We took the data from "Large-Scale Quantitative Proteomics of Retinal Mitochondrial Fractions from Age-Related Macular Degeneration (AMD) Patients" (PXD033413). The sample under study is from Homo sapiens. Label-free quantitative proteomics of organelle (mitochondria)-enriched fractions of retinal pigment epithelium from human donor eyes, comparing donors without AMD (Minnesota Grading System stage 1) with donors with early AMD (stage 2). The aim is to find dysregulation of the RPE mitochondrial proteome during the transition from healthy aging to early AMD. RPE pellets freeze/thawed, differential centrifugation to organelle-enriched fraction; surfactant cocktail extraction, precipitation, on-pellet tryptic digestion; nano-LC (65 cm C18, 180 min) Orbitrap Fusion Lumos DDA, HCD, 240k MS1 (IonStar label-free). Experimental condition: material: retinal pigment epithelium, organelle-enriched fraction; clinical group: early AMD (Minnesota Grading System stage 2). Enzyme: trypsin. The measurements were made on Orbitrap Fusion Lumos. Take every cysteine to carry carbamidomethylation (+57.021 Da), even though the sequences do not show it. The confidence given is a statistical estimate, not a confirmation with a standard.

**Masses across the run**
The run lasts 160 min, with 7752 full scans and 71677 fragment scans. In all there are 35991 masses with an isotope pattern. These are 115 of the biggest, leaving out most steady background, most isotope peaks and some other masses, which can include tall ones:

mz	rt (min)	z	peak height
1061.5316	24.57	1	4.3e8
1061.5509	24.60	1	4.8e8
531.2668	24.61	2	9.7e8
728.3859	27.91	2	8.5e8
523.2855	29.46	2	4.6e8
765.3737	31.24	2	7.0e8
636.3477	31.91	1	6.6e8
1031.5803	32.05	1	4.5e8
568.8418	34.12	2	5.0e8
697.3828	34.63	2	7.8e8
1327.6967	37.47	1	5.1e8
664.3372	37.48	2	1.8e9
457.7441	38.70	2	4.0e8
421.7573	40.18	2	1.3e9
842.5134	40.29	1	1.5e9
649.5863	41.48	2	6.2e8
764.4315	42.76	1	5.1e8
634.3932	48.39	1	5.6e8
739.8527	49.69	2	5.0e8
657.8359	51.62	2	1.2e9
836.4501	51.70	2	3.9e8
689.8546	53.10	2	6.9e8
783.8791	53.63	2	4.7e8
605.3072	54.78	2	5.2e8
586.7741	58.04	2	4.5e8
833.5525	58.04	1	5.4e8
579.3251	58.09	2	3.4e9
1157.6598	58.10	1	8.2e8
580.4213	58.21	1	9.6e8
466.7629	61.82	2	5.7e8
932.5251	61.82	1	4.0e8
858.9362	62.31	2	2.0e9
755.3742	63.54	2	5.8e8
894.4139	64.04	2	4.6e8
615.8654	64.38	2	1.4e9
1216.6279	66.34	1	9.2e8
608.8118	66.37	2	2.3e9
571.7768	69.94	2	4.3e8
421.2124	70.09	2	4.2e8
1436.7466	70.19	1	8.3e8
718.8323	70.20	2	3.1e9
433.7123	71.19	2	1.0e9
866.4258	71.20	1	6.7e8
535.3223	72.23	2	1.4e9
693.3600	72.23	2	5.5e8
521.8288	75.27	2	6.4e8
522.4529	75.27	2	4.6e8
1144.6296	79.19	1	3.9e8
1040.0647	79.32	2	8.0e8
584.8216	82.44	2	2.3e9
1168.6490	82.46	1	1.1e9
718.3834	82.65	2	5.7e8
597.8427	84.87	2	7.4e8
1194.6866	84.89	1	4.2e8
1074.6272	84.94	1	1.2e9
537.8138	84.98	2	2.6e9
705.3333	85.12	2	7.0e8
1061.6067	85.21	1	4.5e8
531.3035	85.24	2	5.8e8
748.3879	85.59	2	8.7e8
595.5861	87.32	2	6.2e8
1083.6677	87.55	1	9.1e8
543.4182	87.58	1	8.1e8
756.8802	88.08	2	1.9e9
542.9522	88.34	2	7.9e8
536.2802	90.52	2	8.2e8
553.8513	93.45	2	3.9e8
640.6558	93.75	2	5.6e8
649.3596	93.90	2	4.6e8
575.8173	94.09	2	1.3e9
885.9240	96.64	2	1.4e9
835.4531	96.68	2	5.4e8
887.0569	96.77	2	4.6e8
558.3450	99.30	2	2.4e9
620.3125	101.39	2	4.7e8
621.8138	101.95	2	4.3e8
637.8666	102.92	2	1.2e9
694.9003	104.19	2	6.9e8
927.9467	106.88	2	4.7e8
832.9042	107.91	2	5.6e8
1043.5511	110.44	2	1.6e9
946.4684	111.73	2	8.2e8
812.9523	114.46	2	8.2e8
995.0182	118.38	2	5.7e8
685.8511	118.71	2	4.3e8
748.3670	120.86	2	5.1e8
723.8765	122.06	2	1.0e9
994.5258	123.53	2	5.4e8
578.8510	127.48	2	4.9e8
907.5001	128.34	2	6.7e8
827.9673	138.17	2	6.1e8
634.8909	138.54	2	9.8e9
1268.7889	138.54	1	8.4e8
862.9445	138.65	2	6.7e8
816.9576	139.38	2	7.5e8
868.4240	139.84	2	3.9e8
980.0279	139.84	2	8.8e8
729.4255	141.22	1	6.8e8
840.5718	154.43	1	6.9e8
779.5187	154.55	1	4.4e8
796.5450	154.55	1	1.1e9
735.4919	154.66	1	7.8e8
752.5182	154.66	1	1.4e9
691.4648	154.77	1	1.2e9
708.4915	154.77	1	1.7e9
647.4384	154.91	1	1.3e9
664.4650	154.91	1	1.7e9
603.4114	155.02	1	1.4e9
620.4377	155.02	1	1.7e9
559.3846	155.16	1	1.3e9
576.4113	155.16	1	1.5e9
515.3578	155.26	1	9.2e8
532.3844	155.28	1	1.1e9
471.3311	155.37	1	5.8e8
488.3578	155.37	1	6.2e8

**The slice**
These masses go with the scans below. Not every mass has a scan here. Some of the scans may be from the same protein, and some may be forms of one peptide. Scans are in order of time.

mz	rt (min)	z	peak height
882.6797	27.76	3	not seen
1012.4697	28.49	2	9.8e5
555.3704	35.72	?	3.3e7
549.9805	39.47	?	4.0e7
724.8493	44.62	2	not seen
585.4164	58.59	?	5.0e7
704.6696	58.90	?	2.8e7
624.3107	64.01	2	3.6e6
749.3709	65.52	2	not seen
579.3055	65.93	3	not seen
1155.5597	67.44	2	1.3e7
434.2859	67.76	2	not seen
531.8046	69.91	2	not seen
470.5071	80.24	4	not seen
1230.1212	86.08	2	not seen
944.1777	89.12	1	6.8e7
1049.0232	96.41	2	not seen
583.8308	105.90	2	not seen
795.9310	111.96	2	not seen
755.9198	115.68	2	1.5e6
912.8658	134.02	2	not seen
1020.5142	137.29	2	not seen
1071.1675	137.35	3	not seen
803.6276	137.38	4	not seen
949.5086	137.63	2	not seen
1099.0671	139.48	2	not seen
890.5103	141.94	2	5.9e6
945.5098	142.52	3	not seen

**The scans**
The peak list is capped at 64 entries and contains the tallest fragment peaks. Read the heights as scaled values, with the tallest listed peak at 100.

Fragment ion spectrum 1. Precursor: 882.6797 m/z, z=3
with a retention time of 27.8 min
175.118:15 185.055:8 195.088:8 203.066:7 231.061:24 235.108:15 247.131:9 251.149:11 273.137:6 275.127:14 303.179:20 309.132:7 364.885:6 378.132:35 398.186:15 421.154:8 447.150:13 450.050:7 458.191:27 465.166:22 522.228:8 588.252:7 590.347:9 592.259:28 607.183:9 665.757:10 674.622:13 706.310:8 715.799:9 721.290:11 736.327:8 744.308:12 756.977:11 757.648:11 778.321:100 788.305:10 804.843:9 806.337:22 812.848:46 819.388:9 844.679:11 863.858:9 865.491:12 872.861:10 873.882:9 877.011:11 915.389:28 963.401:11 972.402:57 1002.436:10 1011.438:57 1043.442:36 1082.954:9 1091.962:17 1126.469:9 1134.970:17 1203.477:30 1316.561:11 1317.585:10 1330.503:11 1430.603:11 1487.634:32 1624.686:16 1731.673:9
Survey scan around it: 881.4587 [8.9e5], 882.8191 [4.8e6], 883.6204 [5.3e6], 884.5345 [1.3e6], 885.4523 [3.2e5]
Top hit: DDFSCPYHHGNLCAGHGECEAGR
Confidence: 99%
Protein: Integrin beta-8 (ITGB8, P26012)
Marked peaks:
mz,ion
175.12,y(1)
195.09,internal-HG
203.07,a(2)
231.06,b(2)
235.11,internal-FS
247.13,internal-HH-CO
275.13,internal-HH
303.18,y(3)
309.13,internal-HGN
378.13,b(3)
398.19,internal-PYH
447.15,b(4)-H2O
458.19,y(8)++
465.17,b(4)
522.23,y(10)++
592.26,y(5)
607.18,b(5)-H2O
665.76,b(11)++
706.31,internal-PYHHGN
715.80,y(13)++
721.29,y(6)
744.31,y(14)++
756.98,y(20)+++
778.32,y(7)
812.85,y(15)++
872.86,y(16)-NH3++
877.01,precursor-NH3+++
915.39,y(8)
963.40,b(17)++
972.40,y(9)
1002.44,y(18)-H2O++
1011.44,y(18)++
1043.44,y(10)
1082.95,y(19)-NH3++
1126.47,y(20)-NH3++
1134.97,y(20)++
1203.48,y(11)
1316.56,y(12)
1330.50,b(11)
1430.60,y(13)
1487.63,y(14)
1624.69,y(15)
1731.67,b(15)

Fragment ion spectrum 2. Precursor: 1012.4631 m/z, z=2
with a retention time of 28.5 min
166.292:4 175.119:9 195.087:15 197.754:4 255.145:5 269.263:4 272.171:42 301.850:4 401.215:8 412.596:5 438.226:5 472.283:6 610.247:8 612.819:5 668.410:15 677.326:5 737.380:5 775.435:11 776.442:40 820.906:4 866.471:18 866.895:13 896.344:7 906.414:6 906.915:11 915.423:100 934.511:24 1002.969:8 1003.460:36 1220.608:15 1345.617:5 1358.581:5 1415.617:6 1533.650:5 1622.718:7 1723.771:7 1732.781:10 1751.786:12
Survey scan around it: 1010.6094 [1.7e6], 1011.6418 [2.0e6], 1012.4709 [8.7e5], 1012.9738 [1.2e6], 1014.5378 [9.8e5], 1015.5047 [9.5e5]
Top hit: GHPPGQDDGGGDHEPVPSLR
Confidence: 90%
Protein: Protein FAM8A1 (FAM8A1, Q9UBU6)
Marked peaks:
mz,ion
175.12,y(1)
195.09,b(2)
472.28,y(4)
610.25,internal-PPGQDD
668.41,y(6)
866.90,y(17)++
906.41,y(18)-H2O++
906.92,y(18)-NH3++
915.42,y(18)++
934.51,y(8)
1003.46,precursor-H2O++
1220.61,y(12)
1732.78,y(17)

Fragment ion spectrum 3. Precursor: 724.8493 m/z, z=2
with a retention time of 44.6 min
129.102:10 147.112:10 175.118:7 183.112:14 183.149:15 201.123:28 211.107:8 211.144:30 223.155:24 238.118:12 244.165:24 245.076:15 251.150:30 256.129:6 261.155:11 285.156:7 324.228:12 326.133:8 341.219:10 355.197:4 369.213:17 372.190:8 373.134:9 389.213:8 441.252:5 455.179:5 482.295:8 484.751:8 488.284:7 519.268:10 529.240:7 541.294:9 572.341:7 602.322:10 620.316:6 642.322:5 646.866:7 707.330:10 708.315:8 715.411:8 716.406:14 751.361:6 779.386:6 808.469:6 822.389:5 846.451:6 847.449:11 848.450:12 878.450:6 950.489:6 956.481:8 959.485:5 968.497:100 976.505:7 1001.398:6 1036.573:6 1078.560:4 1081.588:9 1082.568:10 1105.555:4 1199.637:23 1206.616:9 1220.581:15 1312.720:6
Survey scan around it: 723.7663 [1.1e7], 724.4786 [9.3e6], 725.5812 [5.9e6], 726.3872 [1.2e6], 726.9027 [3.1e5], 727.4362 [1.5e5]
Top hit: DLDELM[Oxidation]EAVLER
Confidence: 90%
Protein: Epithelial sodium channel subunit beta (SCNN1B, P51168)
Marked peaks:
mz,ion
175.12,y(1)
201.12,a(2)
211.11,b(2)-H2O
326.13,b(3)-H2O
455.18,b(4)-H2O
716.41,y(6)
959.49,y(8)-NH3
976.51,y(8)
1105.56,y(9)
1220.58,y(10)
Another precursor seems to contribute: EVDEQMLNVQNK [z=2] - y(1) 147.11, y(2) 261.16, y(3) 389.21, y(4) 488.28, y(5) 602.32, y(6) 715.41, y(7) 846.45

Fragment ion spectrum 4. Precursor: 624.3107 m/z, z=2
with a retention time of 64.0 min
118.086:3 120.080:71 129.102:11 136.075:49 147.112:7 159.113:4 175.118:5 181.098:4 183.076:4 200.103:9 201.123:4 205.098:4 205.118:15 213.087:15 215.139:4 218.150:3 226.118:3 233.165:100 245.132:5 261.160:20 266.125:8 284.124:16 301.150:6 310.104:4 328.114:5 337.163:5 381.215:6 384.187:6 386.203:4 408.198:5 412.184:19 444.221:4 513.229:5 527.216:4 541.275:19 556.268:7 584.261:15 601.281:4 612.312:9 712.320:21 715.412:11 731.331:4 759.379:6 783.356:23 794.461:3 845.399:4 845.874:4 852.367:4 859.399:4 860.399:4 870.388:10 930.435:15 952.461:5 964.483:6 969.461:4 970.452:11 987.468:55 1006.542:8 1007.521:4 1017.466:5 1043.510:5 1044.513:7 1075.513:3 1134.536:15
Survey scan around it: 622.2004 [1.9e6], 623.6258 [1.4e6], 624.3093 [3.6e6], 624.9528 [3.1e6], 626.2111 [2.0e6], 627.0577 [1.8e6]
Top hit: LFGGNFAHQASV
Confidence: 99%
Protein: Tripeptidyl-peptidase 1 (TPP1, O14773)
Marked peaks:
mz,ion
118.09,y(1)
120.08,imm. F
200.10,internal-QA
205.10,internal-FG
205.12,y(2)
233.17,a(2)
261.16,b(2)
266.13,internal-HQ
337.16,internal-AHQ
386.20,y(4)-H2O
408.20,internal-AHQA
541.28,y(5)
612.31,y(6)
759.38,y(7)
930.44,y(9)
969.46,y(10)-H2O
987.47,y(10)
1043.51,b(10)
1134.54,y(11)

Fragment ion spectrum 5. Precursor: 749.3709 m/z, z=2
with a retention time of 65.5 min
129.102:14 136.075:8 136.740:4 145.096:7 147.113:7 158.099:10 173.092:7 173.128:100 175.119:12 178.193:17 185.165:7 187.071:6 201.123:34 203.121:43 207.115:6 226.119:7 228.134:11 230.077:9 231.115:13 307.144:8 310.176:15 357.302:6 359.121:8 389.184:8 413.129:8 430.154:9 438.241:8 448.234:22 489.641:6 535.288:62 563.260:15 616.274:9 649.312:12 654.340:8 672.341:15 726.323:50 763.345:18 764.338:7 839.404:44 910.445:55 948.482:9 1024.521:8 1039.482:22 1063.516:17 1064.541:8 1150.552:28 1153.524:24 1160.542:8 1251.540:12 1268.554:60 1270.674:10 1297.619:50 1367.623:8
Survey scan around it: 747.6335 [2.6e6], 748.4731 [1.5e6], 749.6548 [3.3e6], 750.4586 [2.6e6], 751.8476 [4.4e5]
Top hit: TVFSDYLHPQYK
Confidence: 99%
Protein: Cell cycle progression protein 1 (CCPG1, Q9ULG6)
Marked peaks:
mz,ion
129.10,y(1)-H2O
136.08,imm. Y
147.11,y(1)
173.13,a(2)
201.12,b(2)
310.18,y(2)
389.18,internal-PQY
535.29,y(4)
649.31,y(10)++
672.34,y(5)
948.48,y(7)
1063.52,y(8)
1150.55,y(9)
1297.62,y(10)

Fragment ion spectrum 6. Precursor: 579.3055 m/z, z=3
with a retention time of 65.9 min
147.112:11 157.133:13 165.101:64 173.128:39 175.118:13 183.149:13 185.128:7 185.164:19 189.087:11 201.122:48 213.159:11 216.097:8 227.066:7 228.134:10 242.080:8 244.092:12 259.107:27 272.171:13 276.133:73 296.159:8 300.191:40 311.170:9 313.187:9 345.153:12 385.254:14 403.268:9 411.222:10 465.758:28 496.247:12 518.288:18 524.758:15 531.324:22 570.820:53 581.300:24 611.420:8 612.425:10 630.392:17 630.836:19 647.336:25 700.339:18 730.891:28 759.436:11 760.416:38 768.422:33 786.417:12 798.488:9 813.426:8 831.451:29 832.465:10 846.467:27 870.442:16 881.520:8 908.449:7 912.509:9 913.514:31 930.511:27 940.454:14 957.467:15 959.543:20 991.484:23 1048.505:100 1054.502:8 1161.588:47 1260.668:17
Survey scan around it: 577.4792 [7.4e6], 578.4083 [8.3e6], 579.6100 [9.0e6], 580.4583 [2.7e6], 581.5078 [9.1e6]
Top hit: FQSIVIGCALEDQKK
Confidence: 99%
Protein: BAG family molecular chaperone regulator 2 (BAG2, O95816)
Marked peaks:
mz,ion
147.11,y(1)
157.13,internal-AL-CO
173.13,internal-SI-CO
185.13,internal-AL
185.16,internal-IV-CO
201.12,internal-SI
213.16,internal-IV
216.10,internal-QS
244.09,internal-DQ
259.11,b(2)-NH3
276.13,b(2)
300.19,internal-SIV
345.15,b(3)-H2O
385.25,y(3)-H2O
403.27,y(3)
496.25,y(8)++
518.29,y(4)
524.76,y(9)++
581.30,y(10)++
630.84,y(11)++
647.34,y(5)
730.89,y(13)++
760.42,y(6)
786.42,y(14)-NH3++
831.45,y(7)
991.48,y(8)
1048.51,y(9)
1161.59,y(10)
1260.67,y(11)

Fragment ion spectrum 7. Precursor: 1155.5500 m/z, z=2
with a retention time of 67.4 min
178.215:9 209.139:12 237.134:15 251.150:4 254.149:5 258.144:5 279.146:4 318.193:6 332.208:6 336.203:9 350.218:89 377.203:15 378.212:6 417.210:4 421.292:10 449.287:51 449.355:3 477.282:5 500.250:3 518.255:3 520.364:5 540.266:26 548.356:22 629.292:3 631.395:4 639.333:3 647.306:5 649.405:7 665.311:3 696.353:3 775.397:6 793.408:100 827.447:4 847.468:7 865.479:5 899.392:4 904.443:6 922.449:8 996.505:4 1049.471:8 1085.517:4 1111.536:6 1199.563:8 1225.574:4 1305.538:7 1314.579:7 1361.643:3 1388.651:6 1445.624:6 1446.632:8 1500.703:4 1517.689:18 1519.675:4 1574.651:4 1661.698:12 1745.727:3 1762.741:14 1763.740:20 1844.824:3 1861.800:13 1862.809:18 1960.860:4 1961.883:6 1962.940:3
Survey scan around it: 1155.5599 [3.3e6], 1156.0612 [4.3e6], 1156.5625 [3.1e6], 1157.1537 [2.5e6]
Top hit: VIHVVTSEMDNYEPGVYTEK
Confidence: 99%
Protein: Catenin alpha-1 (CTNNA1, P35221)
Marked peaks:
mz,ion
209.14,internal-HV-CO
237.13,internal-HV
251.15,internal-IH
254.15,internal-PGV
258.14,y(2)-H2O
332.21,b(3)-H2O
336.20,internal-HVV
350.22,b(3)
377.20,y(3)
417.21,internal-PGVY
421.29,a(4)
449.29,b(4)
540.27,y(4)
548.36,b(5)
631.40,b(6)-H2O
639.33,y(5)
647.31,internal-PGVYTE
649.41,b(6)
696.35,y(6)
775.40,y(7)-H2O
793.41,y(7)
847.47,b(8)-H2O
865.48,b(8)
904.44,y(8)-H2O
922.45,y(8)
996.51,b(9)
1049.47,y(18)++
1085.52,y(9)
1111.54,b(10)
1199.56,y(10)
1225.57,b(11)
1314.58,y(11)
1388.65,b(12)
1445.62,y(12)
1446.63,y(12) isotope
1517.69,b(13)
1574.65,y(13)
1661.70,y(14)
1745.73,y(15)-NH3
1762.74,y(15)
1763.74,y(15) isotope
1861.80,y(16)
1862.81,y(16) isotope
1960.86,y(17)

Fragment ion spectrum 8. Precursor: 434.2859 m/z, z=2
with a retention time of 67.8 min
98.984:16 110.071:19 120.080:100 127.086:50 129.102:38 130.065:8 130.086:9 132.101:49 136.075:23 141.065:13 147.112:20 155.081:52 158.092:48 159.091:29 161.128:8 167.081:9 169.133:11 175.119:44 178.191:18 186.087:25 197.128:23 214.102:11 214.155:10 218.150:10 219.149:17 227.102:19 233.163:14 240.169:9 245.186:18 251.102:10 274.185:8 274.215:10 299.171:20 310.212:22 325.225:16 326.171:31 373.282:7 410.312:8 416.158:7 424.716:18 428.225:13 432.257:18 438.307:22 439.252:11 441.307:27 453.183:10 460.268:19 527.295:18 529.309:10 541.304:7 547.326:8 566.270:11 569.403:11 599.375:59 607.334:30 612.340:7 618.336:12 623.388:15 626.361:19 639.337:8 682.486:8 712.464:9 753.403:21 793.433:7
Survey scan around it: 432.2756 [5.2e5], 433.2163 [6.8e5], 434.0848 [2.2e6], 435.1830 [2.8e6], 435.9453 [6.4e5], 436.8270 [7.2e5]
Top hit: NAIKPVLI
Confidence: 95%
Protein: Protein EFR3 homolog B (EFR3B, Q9Y2G0)
Marked peaks:
mz,ion
132.10,y(1)
158.09,a(2)
186.09,b(2)
245.19,y(2)
299.17,b(3)
441.31,y(4)
569.40,y(5)
623.39,b(6)
682.49,y(6)

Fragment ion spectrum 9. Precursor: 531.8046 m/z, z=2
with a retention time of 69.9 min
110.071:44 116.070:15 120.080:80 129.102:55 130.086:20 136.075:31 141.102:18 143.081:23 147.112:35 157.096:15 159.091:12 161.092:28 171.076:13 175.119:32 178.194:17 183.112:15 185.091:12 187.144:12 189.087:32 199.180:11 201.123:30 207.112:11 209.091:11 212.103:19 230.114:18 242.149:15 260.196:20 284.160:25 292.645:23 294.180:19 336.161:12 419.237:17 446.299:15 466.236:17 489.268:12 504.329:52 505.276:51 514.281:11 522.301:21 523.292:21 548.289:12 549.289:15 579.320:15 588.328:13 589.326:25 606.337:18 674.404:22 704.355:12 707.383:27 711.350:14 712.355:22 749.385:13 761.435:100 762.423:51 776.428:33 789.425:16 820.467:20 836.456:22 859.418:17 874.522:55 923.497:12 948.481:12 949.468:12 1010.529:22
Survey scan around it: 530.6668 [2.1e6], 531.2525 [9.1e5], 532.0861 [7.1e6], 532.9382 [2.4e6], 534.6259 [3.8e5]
Top hit: STLSDISVLK
Confidence: 99%
Protein: Protein EFR3 homolog B (EFR3B, Q9Y2G0)
Marked peaks:
mz,ion
129.10,y(1)-H2O
130.09,y(1)-NH3
147.11,y(1)
161.09,a(2)
171.08,b(2)-H2O
189.09,b(2)
260.20,y(2)
284.16,b(3)-H2O
446.30,y(4)
523.29,precursor-NH3++
674.40,y(6)
761.44,y(7)
874.52,y(8)

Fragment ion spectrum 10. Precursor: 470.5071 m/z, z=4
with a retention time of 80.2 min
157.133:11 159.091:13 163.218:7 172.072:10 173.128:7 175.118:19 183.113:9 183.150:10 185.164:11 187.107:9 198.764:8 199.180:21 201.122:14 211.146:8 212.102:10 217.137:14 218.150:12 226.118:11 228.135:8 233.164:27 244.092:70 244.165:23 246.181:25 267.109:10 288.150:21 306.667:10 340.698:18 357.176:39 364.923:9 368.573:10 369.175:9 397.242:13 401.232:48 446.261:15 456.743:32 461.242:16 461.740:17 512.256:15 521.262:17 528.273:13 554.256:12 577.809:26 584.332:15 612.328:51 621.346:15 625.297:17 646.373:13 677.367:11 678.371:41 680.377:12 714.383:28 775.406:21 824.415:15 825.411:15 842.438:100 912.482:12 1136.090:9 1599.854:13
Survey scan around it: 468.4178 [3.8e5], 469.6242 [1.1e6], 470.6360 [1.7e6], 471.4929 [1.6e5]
Top hit: MRLPNLLEHESLAEVK
Confidence: 99%
Protein: Secreted frizzled-related protein 5 (SFRP5, Q5T4F7)
Marked peaks:
mz,ion
201.12,b(3)++
246.18,y(2)
288.15,b(2)
306.67,b(5)++
401.23,b(3)
446.26,y(4)
456.74,y(8)++
461.24,y(12)+++
512.26,y(9)-H2O++
521.26,y(9)++
577.81,y(10)++
584.33,a(5)
612.33,b(5)
646.37,y(6)
775.41,y(7)
912.48,y(8)

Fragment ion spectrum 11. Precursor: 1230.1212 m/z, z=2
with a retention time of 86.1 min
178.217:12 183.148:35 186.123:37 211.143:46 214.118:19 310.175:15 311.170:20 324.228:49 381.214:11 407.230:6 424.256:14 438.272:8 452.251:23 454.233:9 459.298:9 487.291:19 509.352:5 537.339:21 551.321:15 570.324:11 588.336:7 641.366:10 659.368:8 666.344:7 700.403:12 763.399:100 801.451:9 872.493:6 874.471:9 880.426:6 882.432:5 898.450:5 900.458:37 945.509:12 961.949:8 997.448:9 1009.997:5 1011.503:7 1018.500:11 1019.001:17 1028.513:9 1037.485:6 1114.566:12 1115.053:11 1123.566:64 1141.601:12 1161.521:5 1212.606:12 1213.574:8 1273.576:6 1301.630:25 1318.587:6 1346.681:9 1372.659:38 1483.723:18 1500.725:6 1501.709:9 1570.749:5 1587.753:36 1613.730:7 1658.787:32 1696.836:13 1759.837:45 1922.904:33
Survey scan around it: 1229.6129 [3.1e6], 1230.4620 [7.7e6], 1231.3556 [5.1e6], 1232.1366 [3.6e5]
Top hit: NVPILYTASQACLQHPDVAAYK
Confidence: 99%
Protein: Catenin alpha-1 (CTNNA1, P35221)
Marked peaks:
mz,ion
183.15,internal-PI-CO
186.12,a(2)
211.14,internal-PI
214.12,b(2)
310.18,y(2)
311.17,b(3)
324.23,internal-PIL
381.21,y(3)
407.23,b(4)-NH3
424.26,b(4)
452.25,y(4)
454.23,internal-PDVAA
487.29,internal-PILY
537.34,b(5)
551.32,y(5)
588.34,internal-PILYT
666.34,y(6)
700.40,b(6)
763.40,y(7)
801.45,b(7)
872.49,b(8)
880.43,y(16)++
900.46,y(8)
961.95,y(17)++
1010.00,y(18)-NH3++
1018.50,y(18)++
1019.00,y(18)++ isotope
1028.51,y(9)
1114.57,y(20)-H2O++
1115.05,y(20)-NH3++
1123.57,y(20)++
1141.60,y(10)
1301.63,y(11)
1372.66,y(12)
1500.73,y(13)
1570.75,y(14)-NH3
1587.75,y(14)
1658.79,y(15)
1696.84,b(15)
1759.84,y(16)
1922.90,y(17)

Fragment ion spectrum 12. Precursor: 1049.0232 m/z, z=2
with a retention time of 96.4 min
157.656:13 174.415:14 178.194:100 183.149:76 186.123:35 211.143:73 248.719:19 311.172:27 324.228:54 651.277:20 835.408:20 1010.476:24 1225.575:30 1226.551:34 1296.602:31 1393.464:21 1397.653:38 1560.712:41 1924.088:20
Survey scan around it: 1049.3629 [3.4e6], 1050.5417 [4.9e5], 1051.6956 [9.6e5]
Relative to scan 11, the neutral mass is about 362.20 Da lighter. The peaks in common include that scan's b(3). Shifted by that mass: that scan's y(12) to 1010.48 (y(9) here), y(14) to 1225.58 (y(11) here), y(15) to 1296.60 (y(12) here), y(16) to 1397.65 (y(13) here), y(17) to 1560.71 (y(14) here).
Top hit: NVPILYTASQACLQHPDVA
Confidence: 90%
Protein: Catenin alpha-1 (CTNNA1, P35221)
Marked peaks:
mz,ion
186.12,a(2)
311.17,b(3)
324.23,internal-PIL
1010.48,y(9)
1225.58,y(11)
1296.60,y(12)
1397.65,y(13)
1560.71,y(14)

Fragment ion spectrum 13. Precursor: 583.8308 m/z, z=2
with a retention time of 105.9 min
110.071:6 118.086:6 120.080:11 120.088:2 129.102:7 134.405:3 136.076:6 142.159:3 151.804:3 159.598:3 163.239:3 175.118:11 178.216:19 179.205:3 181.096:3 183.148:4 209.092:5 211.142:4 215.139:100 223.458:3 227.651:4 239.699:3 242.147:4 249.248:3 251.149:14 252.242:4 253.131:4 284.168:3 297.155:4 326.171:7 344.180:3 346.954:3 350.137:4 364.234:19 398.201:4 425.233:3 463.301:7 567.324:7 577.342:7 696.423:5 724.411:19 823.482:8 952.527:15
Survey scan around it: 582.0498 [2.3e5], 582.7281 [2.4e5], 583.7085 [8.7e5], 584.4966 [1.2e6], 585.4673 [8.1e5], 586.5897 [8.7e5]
Top hit: LHLVNFVEPV
Confidence: 99%
Protein: Peroxisomal acyl-coenzyme A oxidase 1 (ACOX1, Q15067)
Marked peaks:
mz,ion
110.07,imm. H
118.09,y(1)
120.08,imm. F
215.14,y(2)
251.15,b(2)
326.17,y(3)-H2O
344.18,y(3)
364.23,b(3)
425.23,y(4)-H2O
463.30,b(4)
577.34,b(5)
724.41,b(6)
823.48,b(7)
952.53,b(8)

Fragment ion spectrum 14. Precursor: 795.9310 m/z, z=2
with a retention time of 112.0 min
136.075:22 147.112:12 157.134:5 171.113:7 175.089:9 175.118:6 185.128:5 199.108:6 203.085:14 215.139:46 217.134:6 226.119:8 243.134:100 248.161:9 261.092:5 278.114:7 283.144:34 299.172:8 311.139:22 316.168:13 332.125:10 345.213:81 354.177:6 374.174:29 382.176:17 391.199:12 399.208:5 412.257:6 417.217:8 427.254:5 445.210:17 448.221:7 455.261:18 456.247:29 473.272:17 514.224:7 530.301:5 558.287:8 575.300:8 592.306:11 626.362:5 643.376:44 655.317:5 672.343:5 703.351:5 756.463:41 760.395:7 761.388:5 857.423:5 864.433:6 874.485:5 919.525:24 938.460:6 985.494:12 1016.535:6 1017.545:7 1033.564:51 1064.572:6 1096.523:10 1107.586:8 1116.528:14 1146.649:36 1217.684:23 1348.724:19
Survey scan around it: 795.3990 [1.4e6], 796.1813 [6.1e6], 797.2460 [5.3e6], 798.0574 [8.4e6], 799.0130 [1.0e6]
Top hit: LEMALNYLGIQPTK
Confidence: 99%
Protein: Syntaxin-binding protein 4 (STXBP4, Q6ZWJ1)
Marked peaks:
mz,ion
136.08,imm. Y
147.11,y(1)
157.13,internal-AL-CO
171.11,internal-LG
175.09,internal-MA-CO
185.13,internal-AL
199.11,internal-PT
203.09,internal-MA
215.14,a(2)
226.12,internal-QP
243.13,b(2)
248.16,y(2)
261.09,internal-EM
278.11,internal-NY
299.17,internal-ALN
316.17,internal-MAL
332.13,internal-EMA
345.21,y(3)
374.17,b(3)
391.20,internal-LNY
412.26,internal-LGIQ
417.22,a(4)
445.21,b(4)
448.22,internal-NYLG
455.26,y(4)-H2O
456.25,y(4)-NH3
473.27,y(4)
530.30,a(5)
558.29,b(5)
643.38,y(6)
655.32,b(6)-NH3
672.34,b(6)
756.46,y(7)
919.53,y(8)
1016.54,y(9)-NH3
1017.55,y(9)-NH3 isotope
1033.56,y(9)
1146.65,y(10)
1217.68,y(11)
1348.72,y(12)

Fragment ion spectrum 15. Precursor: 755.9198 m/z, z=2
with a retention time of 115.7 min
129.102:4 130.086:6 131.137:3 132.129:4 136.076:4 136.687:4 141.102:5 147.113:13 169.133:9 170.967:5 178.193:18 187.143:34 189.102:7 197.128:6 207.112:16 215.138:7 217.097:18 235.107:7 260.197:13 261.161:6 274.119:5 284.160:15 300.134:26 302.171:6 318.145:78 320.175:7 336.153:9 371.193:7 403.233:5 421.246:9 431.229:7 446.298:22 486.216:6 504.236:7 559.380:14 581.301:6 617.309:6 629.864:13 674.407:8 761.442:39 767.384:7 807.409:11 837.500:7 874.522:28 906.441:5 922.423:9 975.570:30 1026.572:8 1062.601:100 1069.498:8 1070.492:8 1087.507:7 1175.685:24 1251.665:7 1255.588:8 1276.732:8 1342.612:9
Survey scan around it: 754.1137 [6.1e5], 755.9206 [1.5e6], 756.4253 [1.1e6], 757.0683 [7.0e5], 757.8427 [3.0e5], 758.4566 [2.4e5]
Against scan 9, this peptide measures about 448.23 Da heavier. The peaks in common include that scan's y(1), y(2), y(4), y(6), y(7) and y(8).
Top hit: FSTISTLSDISVLK
Confidence: 99%
Protein: Protein EFR3 homolog B (EFR3B, Q9Y2G0)
Marked peaks:
mz,ion
129.10,y(1)-H2O
130.09,y(1)-NH3
147.11,y(1)
187.14,internal-TI-CO
197.13,internal-TI-H2O
207.11,a(2)
215.14,internal-TI
217.10,b(2)-H2O
235.11,b(2)
260.20,y(2)
284.16,internal-STI-H2O
302.17,internal-STI
318.15,b(3)-H2O
336.15,b(3)
431.23,b(4)-H2O
446.30,y(4)
559.38,y(5)
629.86,y(12)-H2O++
674.41,y(6)
761.44,y(7)
874.52,y(8)
975.57,y(9)
1062.60,y(10)
1175.69,y(11)
1276.73,y(12)

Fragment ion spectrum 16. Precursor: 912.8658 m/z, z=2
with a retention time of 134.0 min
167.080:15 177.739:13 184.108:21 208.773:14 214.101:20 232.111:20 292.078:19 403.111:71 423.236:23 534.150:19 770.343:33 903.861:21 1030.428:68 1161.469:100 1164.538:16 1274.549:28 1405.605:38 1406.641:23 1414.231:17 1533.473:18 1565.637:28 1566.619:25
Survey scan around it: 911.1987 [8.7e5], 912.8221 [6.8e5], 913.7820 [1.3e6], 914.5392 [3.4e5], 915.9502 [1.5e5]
Top hit: QMCMIMMEMTDFTR
Confidence: 99%
Protein: Catenin alpha-1 (CTNNA1, P35221) (or a close relative)
Marked peaks:
mz,ion
232.11,a(2)
292.08,internal-MC
403.11,b(3)-NH3
423.24,y(3)
534.15,b(4)-NH3
770.34,y(6)
903.86,precursor-H2O++
1030.43,y(8)
1161.47,y(9)
1274.55,y(10)
1405.61,y(11)
1565.64,y(12)

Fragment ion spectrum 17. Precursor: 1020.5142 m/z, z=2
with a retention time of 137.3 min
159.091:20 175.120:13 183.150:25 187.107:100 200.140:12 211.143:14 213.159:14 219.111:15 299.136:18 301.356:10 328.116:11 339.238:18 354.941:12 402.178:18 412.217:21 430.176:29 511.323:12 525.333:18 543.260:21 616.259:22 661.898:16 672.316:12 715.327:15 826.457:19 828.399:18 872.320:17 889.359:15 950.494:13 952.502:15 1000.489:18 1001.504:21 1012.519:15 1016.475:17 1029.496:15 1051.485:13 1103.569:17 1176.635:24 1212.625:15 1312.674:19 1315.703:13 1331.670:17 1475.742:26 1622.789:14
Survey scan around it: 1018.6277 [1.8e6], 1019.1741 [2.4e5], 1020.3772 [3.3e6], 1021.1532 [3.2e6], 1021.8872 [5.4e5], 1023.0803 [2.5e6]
Top hit: IPSNMWVEAWETAKPIPA
Confidence: 90%
Protein: Rab3 GTPase-activating protein catalytic subunit (RAB3GAP1, Q15042)
Marked peaks:
mz,ion
159.09,imm. W
183.15,a(2)
187.11,y(2)
211.14,b(2)
299.14,internal-PSN
339.24,internal-KPI
412.22,b(4)
430.18,internal-PSNM
525.33,y(5)
543.26,b(5)
826.46,y(8)
828.40,b(7)
1212.63,y(11)

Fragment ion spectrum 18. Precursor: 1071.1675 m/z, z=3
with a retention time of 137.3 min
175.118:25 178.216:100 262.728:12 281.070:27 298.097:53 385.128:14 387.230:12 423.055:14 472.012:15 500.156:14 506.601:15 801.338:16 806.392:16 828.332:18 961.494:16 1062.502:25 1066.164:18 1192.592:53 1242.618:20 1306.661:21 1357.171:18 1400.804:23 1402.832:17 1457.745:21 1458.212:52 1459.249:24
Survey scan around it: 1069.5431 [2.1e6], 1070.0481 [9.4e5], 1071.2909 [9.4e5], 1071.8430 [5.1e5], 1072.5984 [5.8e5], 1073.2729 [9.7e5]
Top hit: CHSDTQVFLCSLFAPVCLDRPIYPCR
Confidence: 90%
Protein: Secreted frizzled-related protein 5 (SFRP5, Q5T4F7)
Marked peaks:
mz,ion
175.12,y(1)
298.10,b(2)
385.13,b(3)
500.16,b(4)
828.33,b(7)
961.49,y(7)
1062.50,y(17)++
1192.59,y(19)++

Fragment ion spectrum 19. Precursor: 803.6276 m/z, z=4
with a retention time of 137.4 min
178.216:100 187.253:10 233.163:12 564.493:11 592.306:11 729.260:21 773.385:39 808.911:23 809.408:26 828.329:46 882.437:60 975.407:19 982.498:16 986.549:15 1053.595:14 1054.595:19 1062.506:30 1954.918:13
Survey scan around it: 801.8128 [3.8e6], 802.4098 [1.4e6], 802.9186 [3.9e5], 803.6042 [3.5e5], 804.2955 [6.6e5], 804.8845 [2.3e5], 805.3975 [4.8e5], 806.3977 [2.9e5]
Top hit: CHSDTQVFLCSLFAPVCLDRPIYPCR
Confidence: 90%
Protein: Secreted frizzled-related protein 5 (SFRP5, Q5T4F7)
Marked peaks:
mz,ion
729.26,b(6)
773.39,y(12)++
808.91,y(13)++
809.41,y(13)++ isotope
828.33,b(7)
882.44,y(14)++
975.41,b(8)
982.50,y(16)++
1062.51,y(17)++

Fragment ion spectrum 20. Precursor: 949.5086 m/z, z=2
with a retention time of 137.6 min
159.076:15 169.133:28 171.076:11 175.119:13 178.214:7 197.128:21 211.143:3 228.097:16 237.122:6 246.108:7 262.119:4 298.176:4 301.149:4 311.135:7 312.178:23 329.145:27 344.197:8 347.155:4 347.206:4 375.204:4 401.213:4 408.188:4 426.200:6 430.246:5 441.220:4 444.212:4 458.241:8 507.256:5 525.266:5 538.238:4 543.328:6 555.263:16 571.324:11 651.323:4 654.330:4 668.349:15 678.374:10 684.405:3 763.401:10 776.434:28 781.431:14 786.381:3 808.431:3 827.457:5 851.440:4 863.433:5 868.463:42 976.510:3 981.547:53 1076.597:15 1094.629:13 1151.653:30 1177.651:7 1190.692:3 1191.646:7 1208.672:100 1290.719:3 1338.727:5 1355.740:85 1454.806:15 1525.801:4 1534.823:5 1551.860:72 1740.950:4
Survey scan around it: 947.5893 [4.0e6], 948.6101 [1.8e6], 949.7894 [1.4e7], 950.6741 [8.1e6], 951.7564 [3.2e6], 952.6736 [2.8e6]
Top hit: SASTPVFGGILSLINEHR
Confidence: 99%
Protein: Tripeptidyl-peptidase 1 (TPP1, O14773)
Marked peaks:
mz,ion
159.08,b(2)
169.13,internal-PV-CO
175.12,y(1)
197.13,internal-PV
228.10,b(3)-H2O
246.11,b(3)
262.12,internal-FGG
298.18,internal-TPV
312.18,y(2)
329.15,b(4)-H2O
344.20,internal-PVF
347.16,b(4)
375.20,internal-FGGI
426.20,b(5)-H2O
441.22,y(3)
444.21,b(5)
458.24,internal-PVFGG
525.27,b(6)-H2O
538.24,y(4)-NH3
555.26,y(4)
571.32,internal-PVFGGI
651.32,y(5)-NH3
668.35,y(5)
678.37,y(12)++
776.43,y(14)++
781.43,y(6)
786.38,b(9)-H2O
851.44,y(7)-NH3
868.46,y(7)
981.55,y(8)
1094.63,y(9)
1151.65,y(10)
1191.65,y(11)-NH3
1208.67,y(11)
1355.74,y(12)
1454.81,y(13)
1534.82,y(14)-NH3
1551.86,y(14)

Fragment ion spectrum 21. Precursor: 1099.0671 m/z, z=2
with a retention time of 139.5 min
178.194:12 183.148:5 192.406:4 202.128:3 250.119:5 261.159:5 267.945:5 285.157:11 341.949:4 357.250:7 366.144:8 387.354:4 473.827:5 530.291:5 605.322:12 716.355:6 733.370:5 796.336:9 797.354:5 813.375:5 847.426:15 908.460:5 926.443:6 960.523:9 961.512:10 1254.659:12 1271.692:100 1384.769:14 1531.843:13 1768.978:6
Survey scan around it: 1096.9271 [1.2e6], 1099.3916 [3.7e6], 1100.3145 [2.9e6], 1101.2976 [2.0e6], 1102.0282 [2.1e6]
Top hit: GLNYSMFIPTLLNQGTTAQK
Confidence: 90%
Protein: Peroxisomal acyl-coenzyme A oxidase 1 (ACOX1, Q15067)
Marked peaks:
mz,ion
261.16,internal-FI
285.16,b(3)
530.29,y(5)-H2O
605.32,y(6)
716.36,y(7)-NH3
733.37,y(7)
796.34,b(7)-NH3
813.38,b(7)
847.43,y(8)
926.44,b(8)
960.52,y(9)
1254.66,y(12)-NH3
1271.69,y(12)
1384.77,y(13)
1531.84,y(14)

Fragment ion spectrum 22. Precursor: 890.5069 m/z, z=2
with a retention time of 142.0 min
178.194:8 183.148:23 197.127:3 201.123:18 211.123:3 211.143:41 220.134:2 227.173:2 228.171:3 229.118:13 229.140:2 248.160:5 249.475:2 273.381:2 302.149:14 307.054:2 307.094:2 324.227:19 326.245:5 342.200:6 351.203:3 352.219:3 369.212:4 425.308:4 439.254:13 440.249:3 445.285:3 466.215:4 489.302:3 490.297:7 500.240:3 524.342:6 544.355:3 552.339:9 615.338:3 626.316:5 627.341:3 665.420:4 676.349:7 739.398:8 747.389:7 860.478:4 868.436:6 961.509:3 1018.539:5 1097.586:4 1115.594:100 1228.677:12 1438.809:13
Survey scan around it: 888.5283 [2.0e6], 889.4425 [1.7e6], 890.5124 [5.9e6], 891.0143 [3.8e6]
Top hit: DLLPLLPGTIAGEIESK[Methyl]
Confidence: 25%
Lower-ranked matches: DLLPLLPGTIAGE[Methyl]IESK, 25%; DLLPLLPGTIAGEIE[Methyl]SK, 25%
The fragments leave the site open.
Protein: Integrin beta-8 (ITGB8, P26012), if the peptide is right
Marked peaks under the best match:
mz,ion
183.15,internal-LP-CO
201.12,a(2)
211.14,internal-LP
227.17,internal-LL
229.12,b(2)
248.16,y(2)
324.23,internal-LLP
342.20,b(3)
369.21,internal-LPGT
439.25,b(4)
440.25,internal-PGTIA
524.34,a(5)
552.34,b(5)
665.42,b(6)
676.35,y(6)
747.39,y(7)
860.48,y(8)
961.51,y(9)
1018.54,y(10)
1097.59,y(11)-H2O
1115.59,y(11)
1228.68,y(12)
1438.81,y(14)

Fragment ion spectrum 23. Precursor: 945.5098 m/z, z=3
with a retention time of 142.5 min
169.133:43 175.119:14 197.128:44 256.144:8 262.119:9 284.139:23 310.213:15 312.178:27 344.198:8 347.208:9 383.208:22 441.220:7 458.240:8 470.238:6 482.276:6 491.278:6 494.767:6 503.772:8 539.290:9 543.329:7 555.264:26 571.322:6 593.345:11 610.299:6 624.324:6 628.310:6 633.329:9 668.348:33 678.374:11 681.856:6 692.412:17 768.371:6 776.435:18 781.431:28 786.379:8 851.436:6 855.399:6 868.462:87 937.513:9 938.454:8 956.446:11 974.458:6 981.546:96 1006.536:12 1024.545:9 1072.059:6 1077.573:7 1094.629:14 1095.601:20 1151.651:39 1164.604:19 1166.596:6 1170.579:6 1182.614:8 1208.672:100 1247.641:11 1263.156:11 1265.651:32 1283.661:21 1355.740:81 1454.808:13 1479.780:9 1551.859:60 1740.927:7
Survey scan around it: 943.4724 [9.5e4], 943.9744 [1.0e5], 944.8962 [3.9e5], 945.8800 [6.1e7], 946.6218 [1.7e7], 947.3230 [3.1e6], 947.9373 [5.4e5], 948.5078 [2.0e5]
Compared with scan 20, the neutral mass is about 936.50 Da heavier. Shared peaks include scan 20's y(9), y(10), y(11), y(12), y(12)++, y(13), y(14) and y(14)++. Shifted by that mass: scan 20's b(3) to 1182.61 (b(12) here), b(4) to 1283.66 (b(13) here).
Top hit: VPIPWVSGTSASTPVFGGILSLINEHR
Confidence: 85%
Lower-ranked matches: PVIPWVSGTSASTPVFGGILSLINEHR, 15%
Two adjacent residues could be the other way round.
Protein: Tripeptidyl-peptidase 1 (TPP1, O14773)
Marked peaks under the best match:
mz,ion
169.13,a(2)
175.12,y(1)
197.13,b(2)
256.14,internal-PW-CO
262.12,internal-FGG
284.14,internal-PW
310.21,b(3)
312.18,y(2)
344.20,internal-PVF
383.21,internal-PWV
441.22,y(3)
458.24,internal-PVFGG
470.24,internal-PWVS
482.28,y(8)-H2O++
491.28,y(8)++
555.26,y(4)
571.32,internal-PVFGGI
593.35,b(5)
628.31,internal-PWVSGT
668.35,y(5)
678.37,y(12)++
692.41,b(6)
776.44,y(14)++
781.43,y(6)
851.44,y(7)-NH3
868.46,y(7)
937.51,b(9)
981.55,y(8)
1006.54,b(10)-H2O
1024.55,b(10)
1072.06,y(21)++
1077.57,b(11)-H2O
1094.63,y(9)
1151.65,y(10)
1164.60,b(12)-H2O
1182.61,b(12)
1208.67,y(11)
1263.16,y(24)++
1265.65,b(13)-H2O
1283.66,b(13)
1355.74,y(12)
1454.81,y(13)
1479.78,b(15)
1551.86,y(14)

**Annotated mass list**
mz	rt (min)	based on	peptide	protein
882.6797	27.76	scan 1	DDFSCPYHHGNLCAGHGECEAGR	ITGB8
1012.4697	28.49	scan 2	GHPPGQDDGGGDHEPVPSLR	FAM8A1
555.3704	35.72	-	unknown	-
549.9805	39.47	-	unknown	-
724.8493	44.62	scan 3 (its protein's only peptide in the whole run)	DLDELM[Oxidation]EAVLER	SCNN1B (rests on one peptide)
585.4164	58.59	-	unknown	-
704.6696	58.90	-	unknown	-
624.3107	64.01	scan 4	LFGGNFAHQASV	TPP1
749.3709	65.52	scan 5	TVFSDYLHPQYK	CCPG1
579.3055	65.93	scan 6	FQSIVIGCALEDQKK	BAG2
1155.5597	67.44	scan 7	VIHVVTSEMDNYEPGVYTEK	CTNNA1
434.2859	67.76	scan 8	NAIKPVLI	EFR3B
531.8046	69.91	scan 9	STLSDISVLK	EFR3B
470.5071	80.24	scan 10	MRLPNLLEHESLAEVK	SFRP5
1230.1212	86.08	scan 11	NVPILYTASQACLQHPDVAAYK	CTNNA1
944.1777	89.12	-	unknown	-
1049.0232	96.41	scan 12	NVPILYTASQACLQHPDVA	CTNNA1
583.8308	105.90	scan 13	LHLVNFVEPV	ACOX1
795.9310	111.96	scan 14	LEMALNYLGIQPTK	STXBP4
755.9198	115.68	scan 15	FSTISTLSDISVLK	EFR3B
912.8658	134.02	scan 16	QMCMIMMEMTDFTR	CTNNA1 (or a close relative)
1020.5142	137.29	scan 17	IPSNMWVEAWETAKPIPA	RAB3GAP1
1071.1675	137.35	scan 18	CHSDTQVFLCSLFAPVCLDRPIYPCR	SFRP5
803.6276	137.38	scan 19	CHSDTQVFLCSLFAPVCLDRPIYPCR	SFRP5
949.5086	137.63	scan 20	SASTPVFGGILSLINEHR	TPP1
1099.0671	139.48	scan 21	GLNYSMFIPTLLNQGTTAQK	ACOX1
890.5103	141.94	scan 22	DLLPLLPGTIAGEIESK[Methyl] (only a guess)	ITGB8, if the peptide is right
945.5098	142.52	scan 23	VPIPWVSGTSASTPVFGGILSLINEHR	TPP1

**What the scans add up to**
- Scans 4, 20 and 23: 3 peptides of Tripeptidyl-peptidase 1 (TPP1, O14773). These scans cover residues 246-257 and 466-492 of its 563 residues.
- Scans 7, 11, 12 and 16: 4 peptides of Catenin alpha-1 (CTNNA1, P35221). These scans cover residues 217-238, 552-571 and 718-731 of its 906 residues. 1 of the peptides could also come from a close relative.
- Scans 8, 9 and 15: 3 peptides of Protein EFR3 homolog B (EFR3B, Q9Y2G0). These scans cover residues 250-257 and 491-504 of its 817 residues.
- Scans 10, 18 and 19: 2 peptides of Secreted frizzled-related protein 5 (SFRP5, Q5T4F7). These scans cover residues 71-86 and 100-125 of its 317 residues.
- Scans 13 and 21: 2 peptides of Peroxisomal acyl-coenzyme A oxidase 1 (ACOX1, Q15067). These scans cover residues 91-120 of its 660 residues.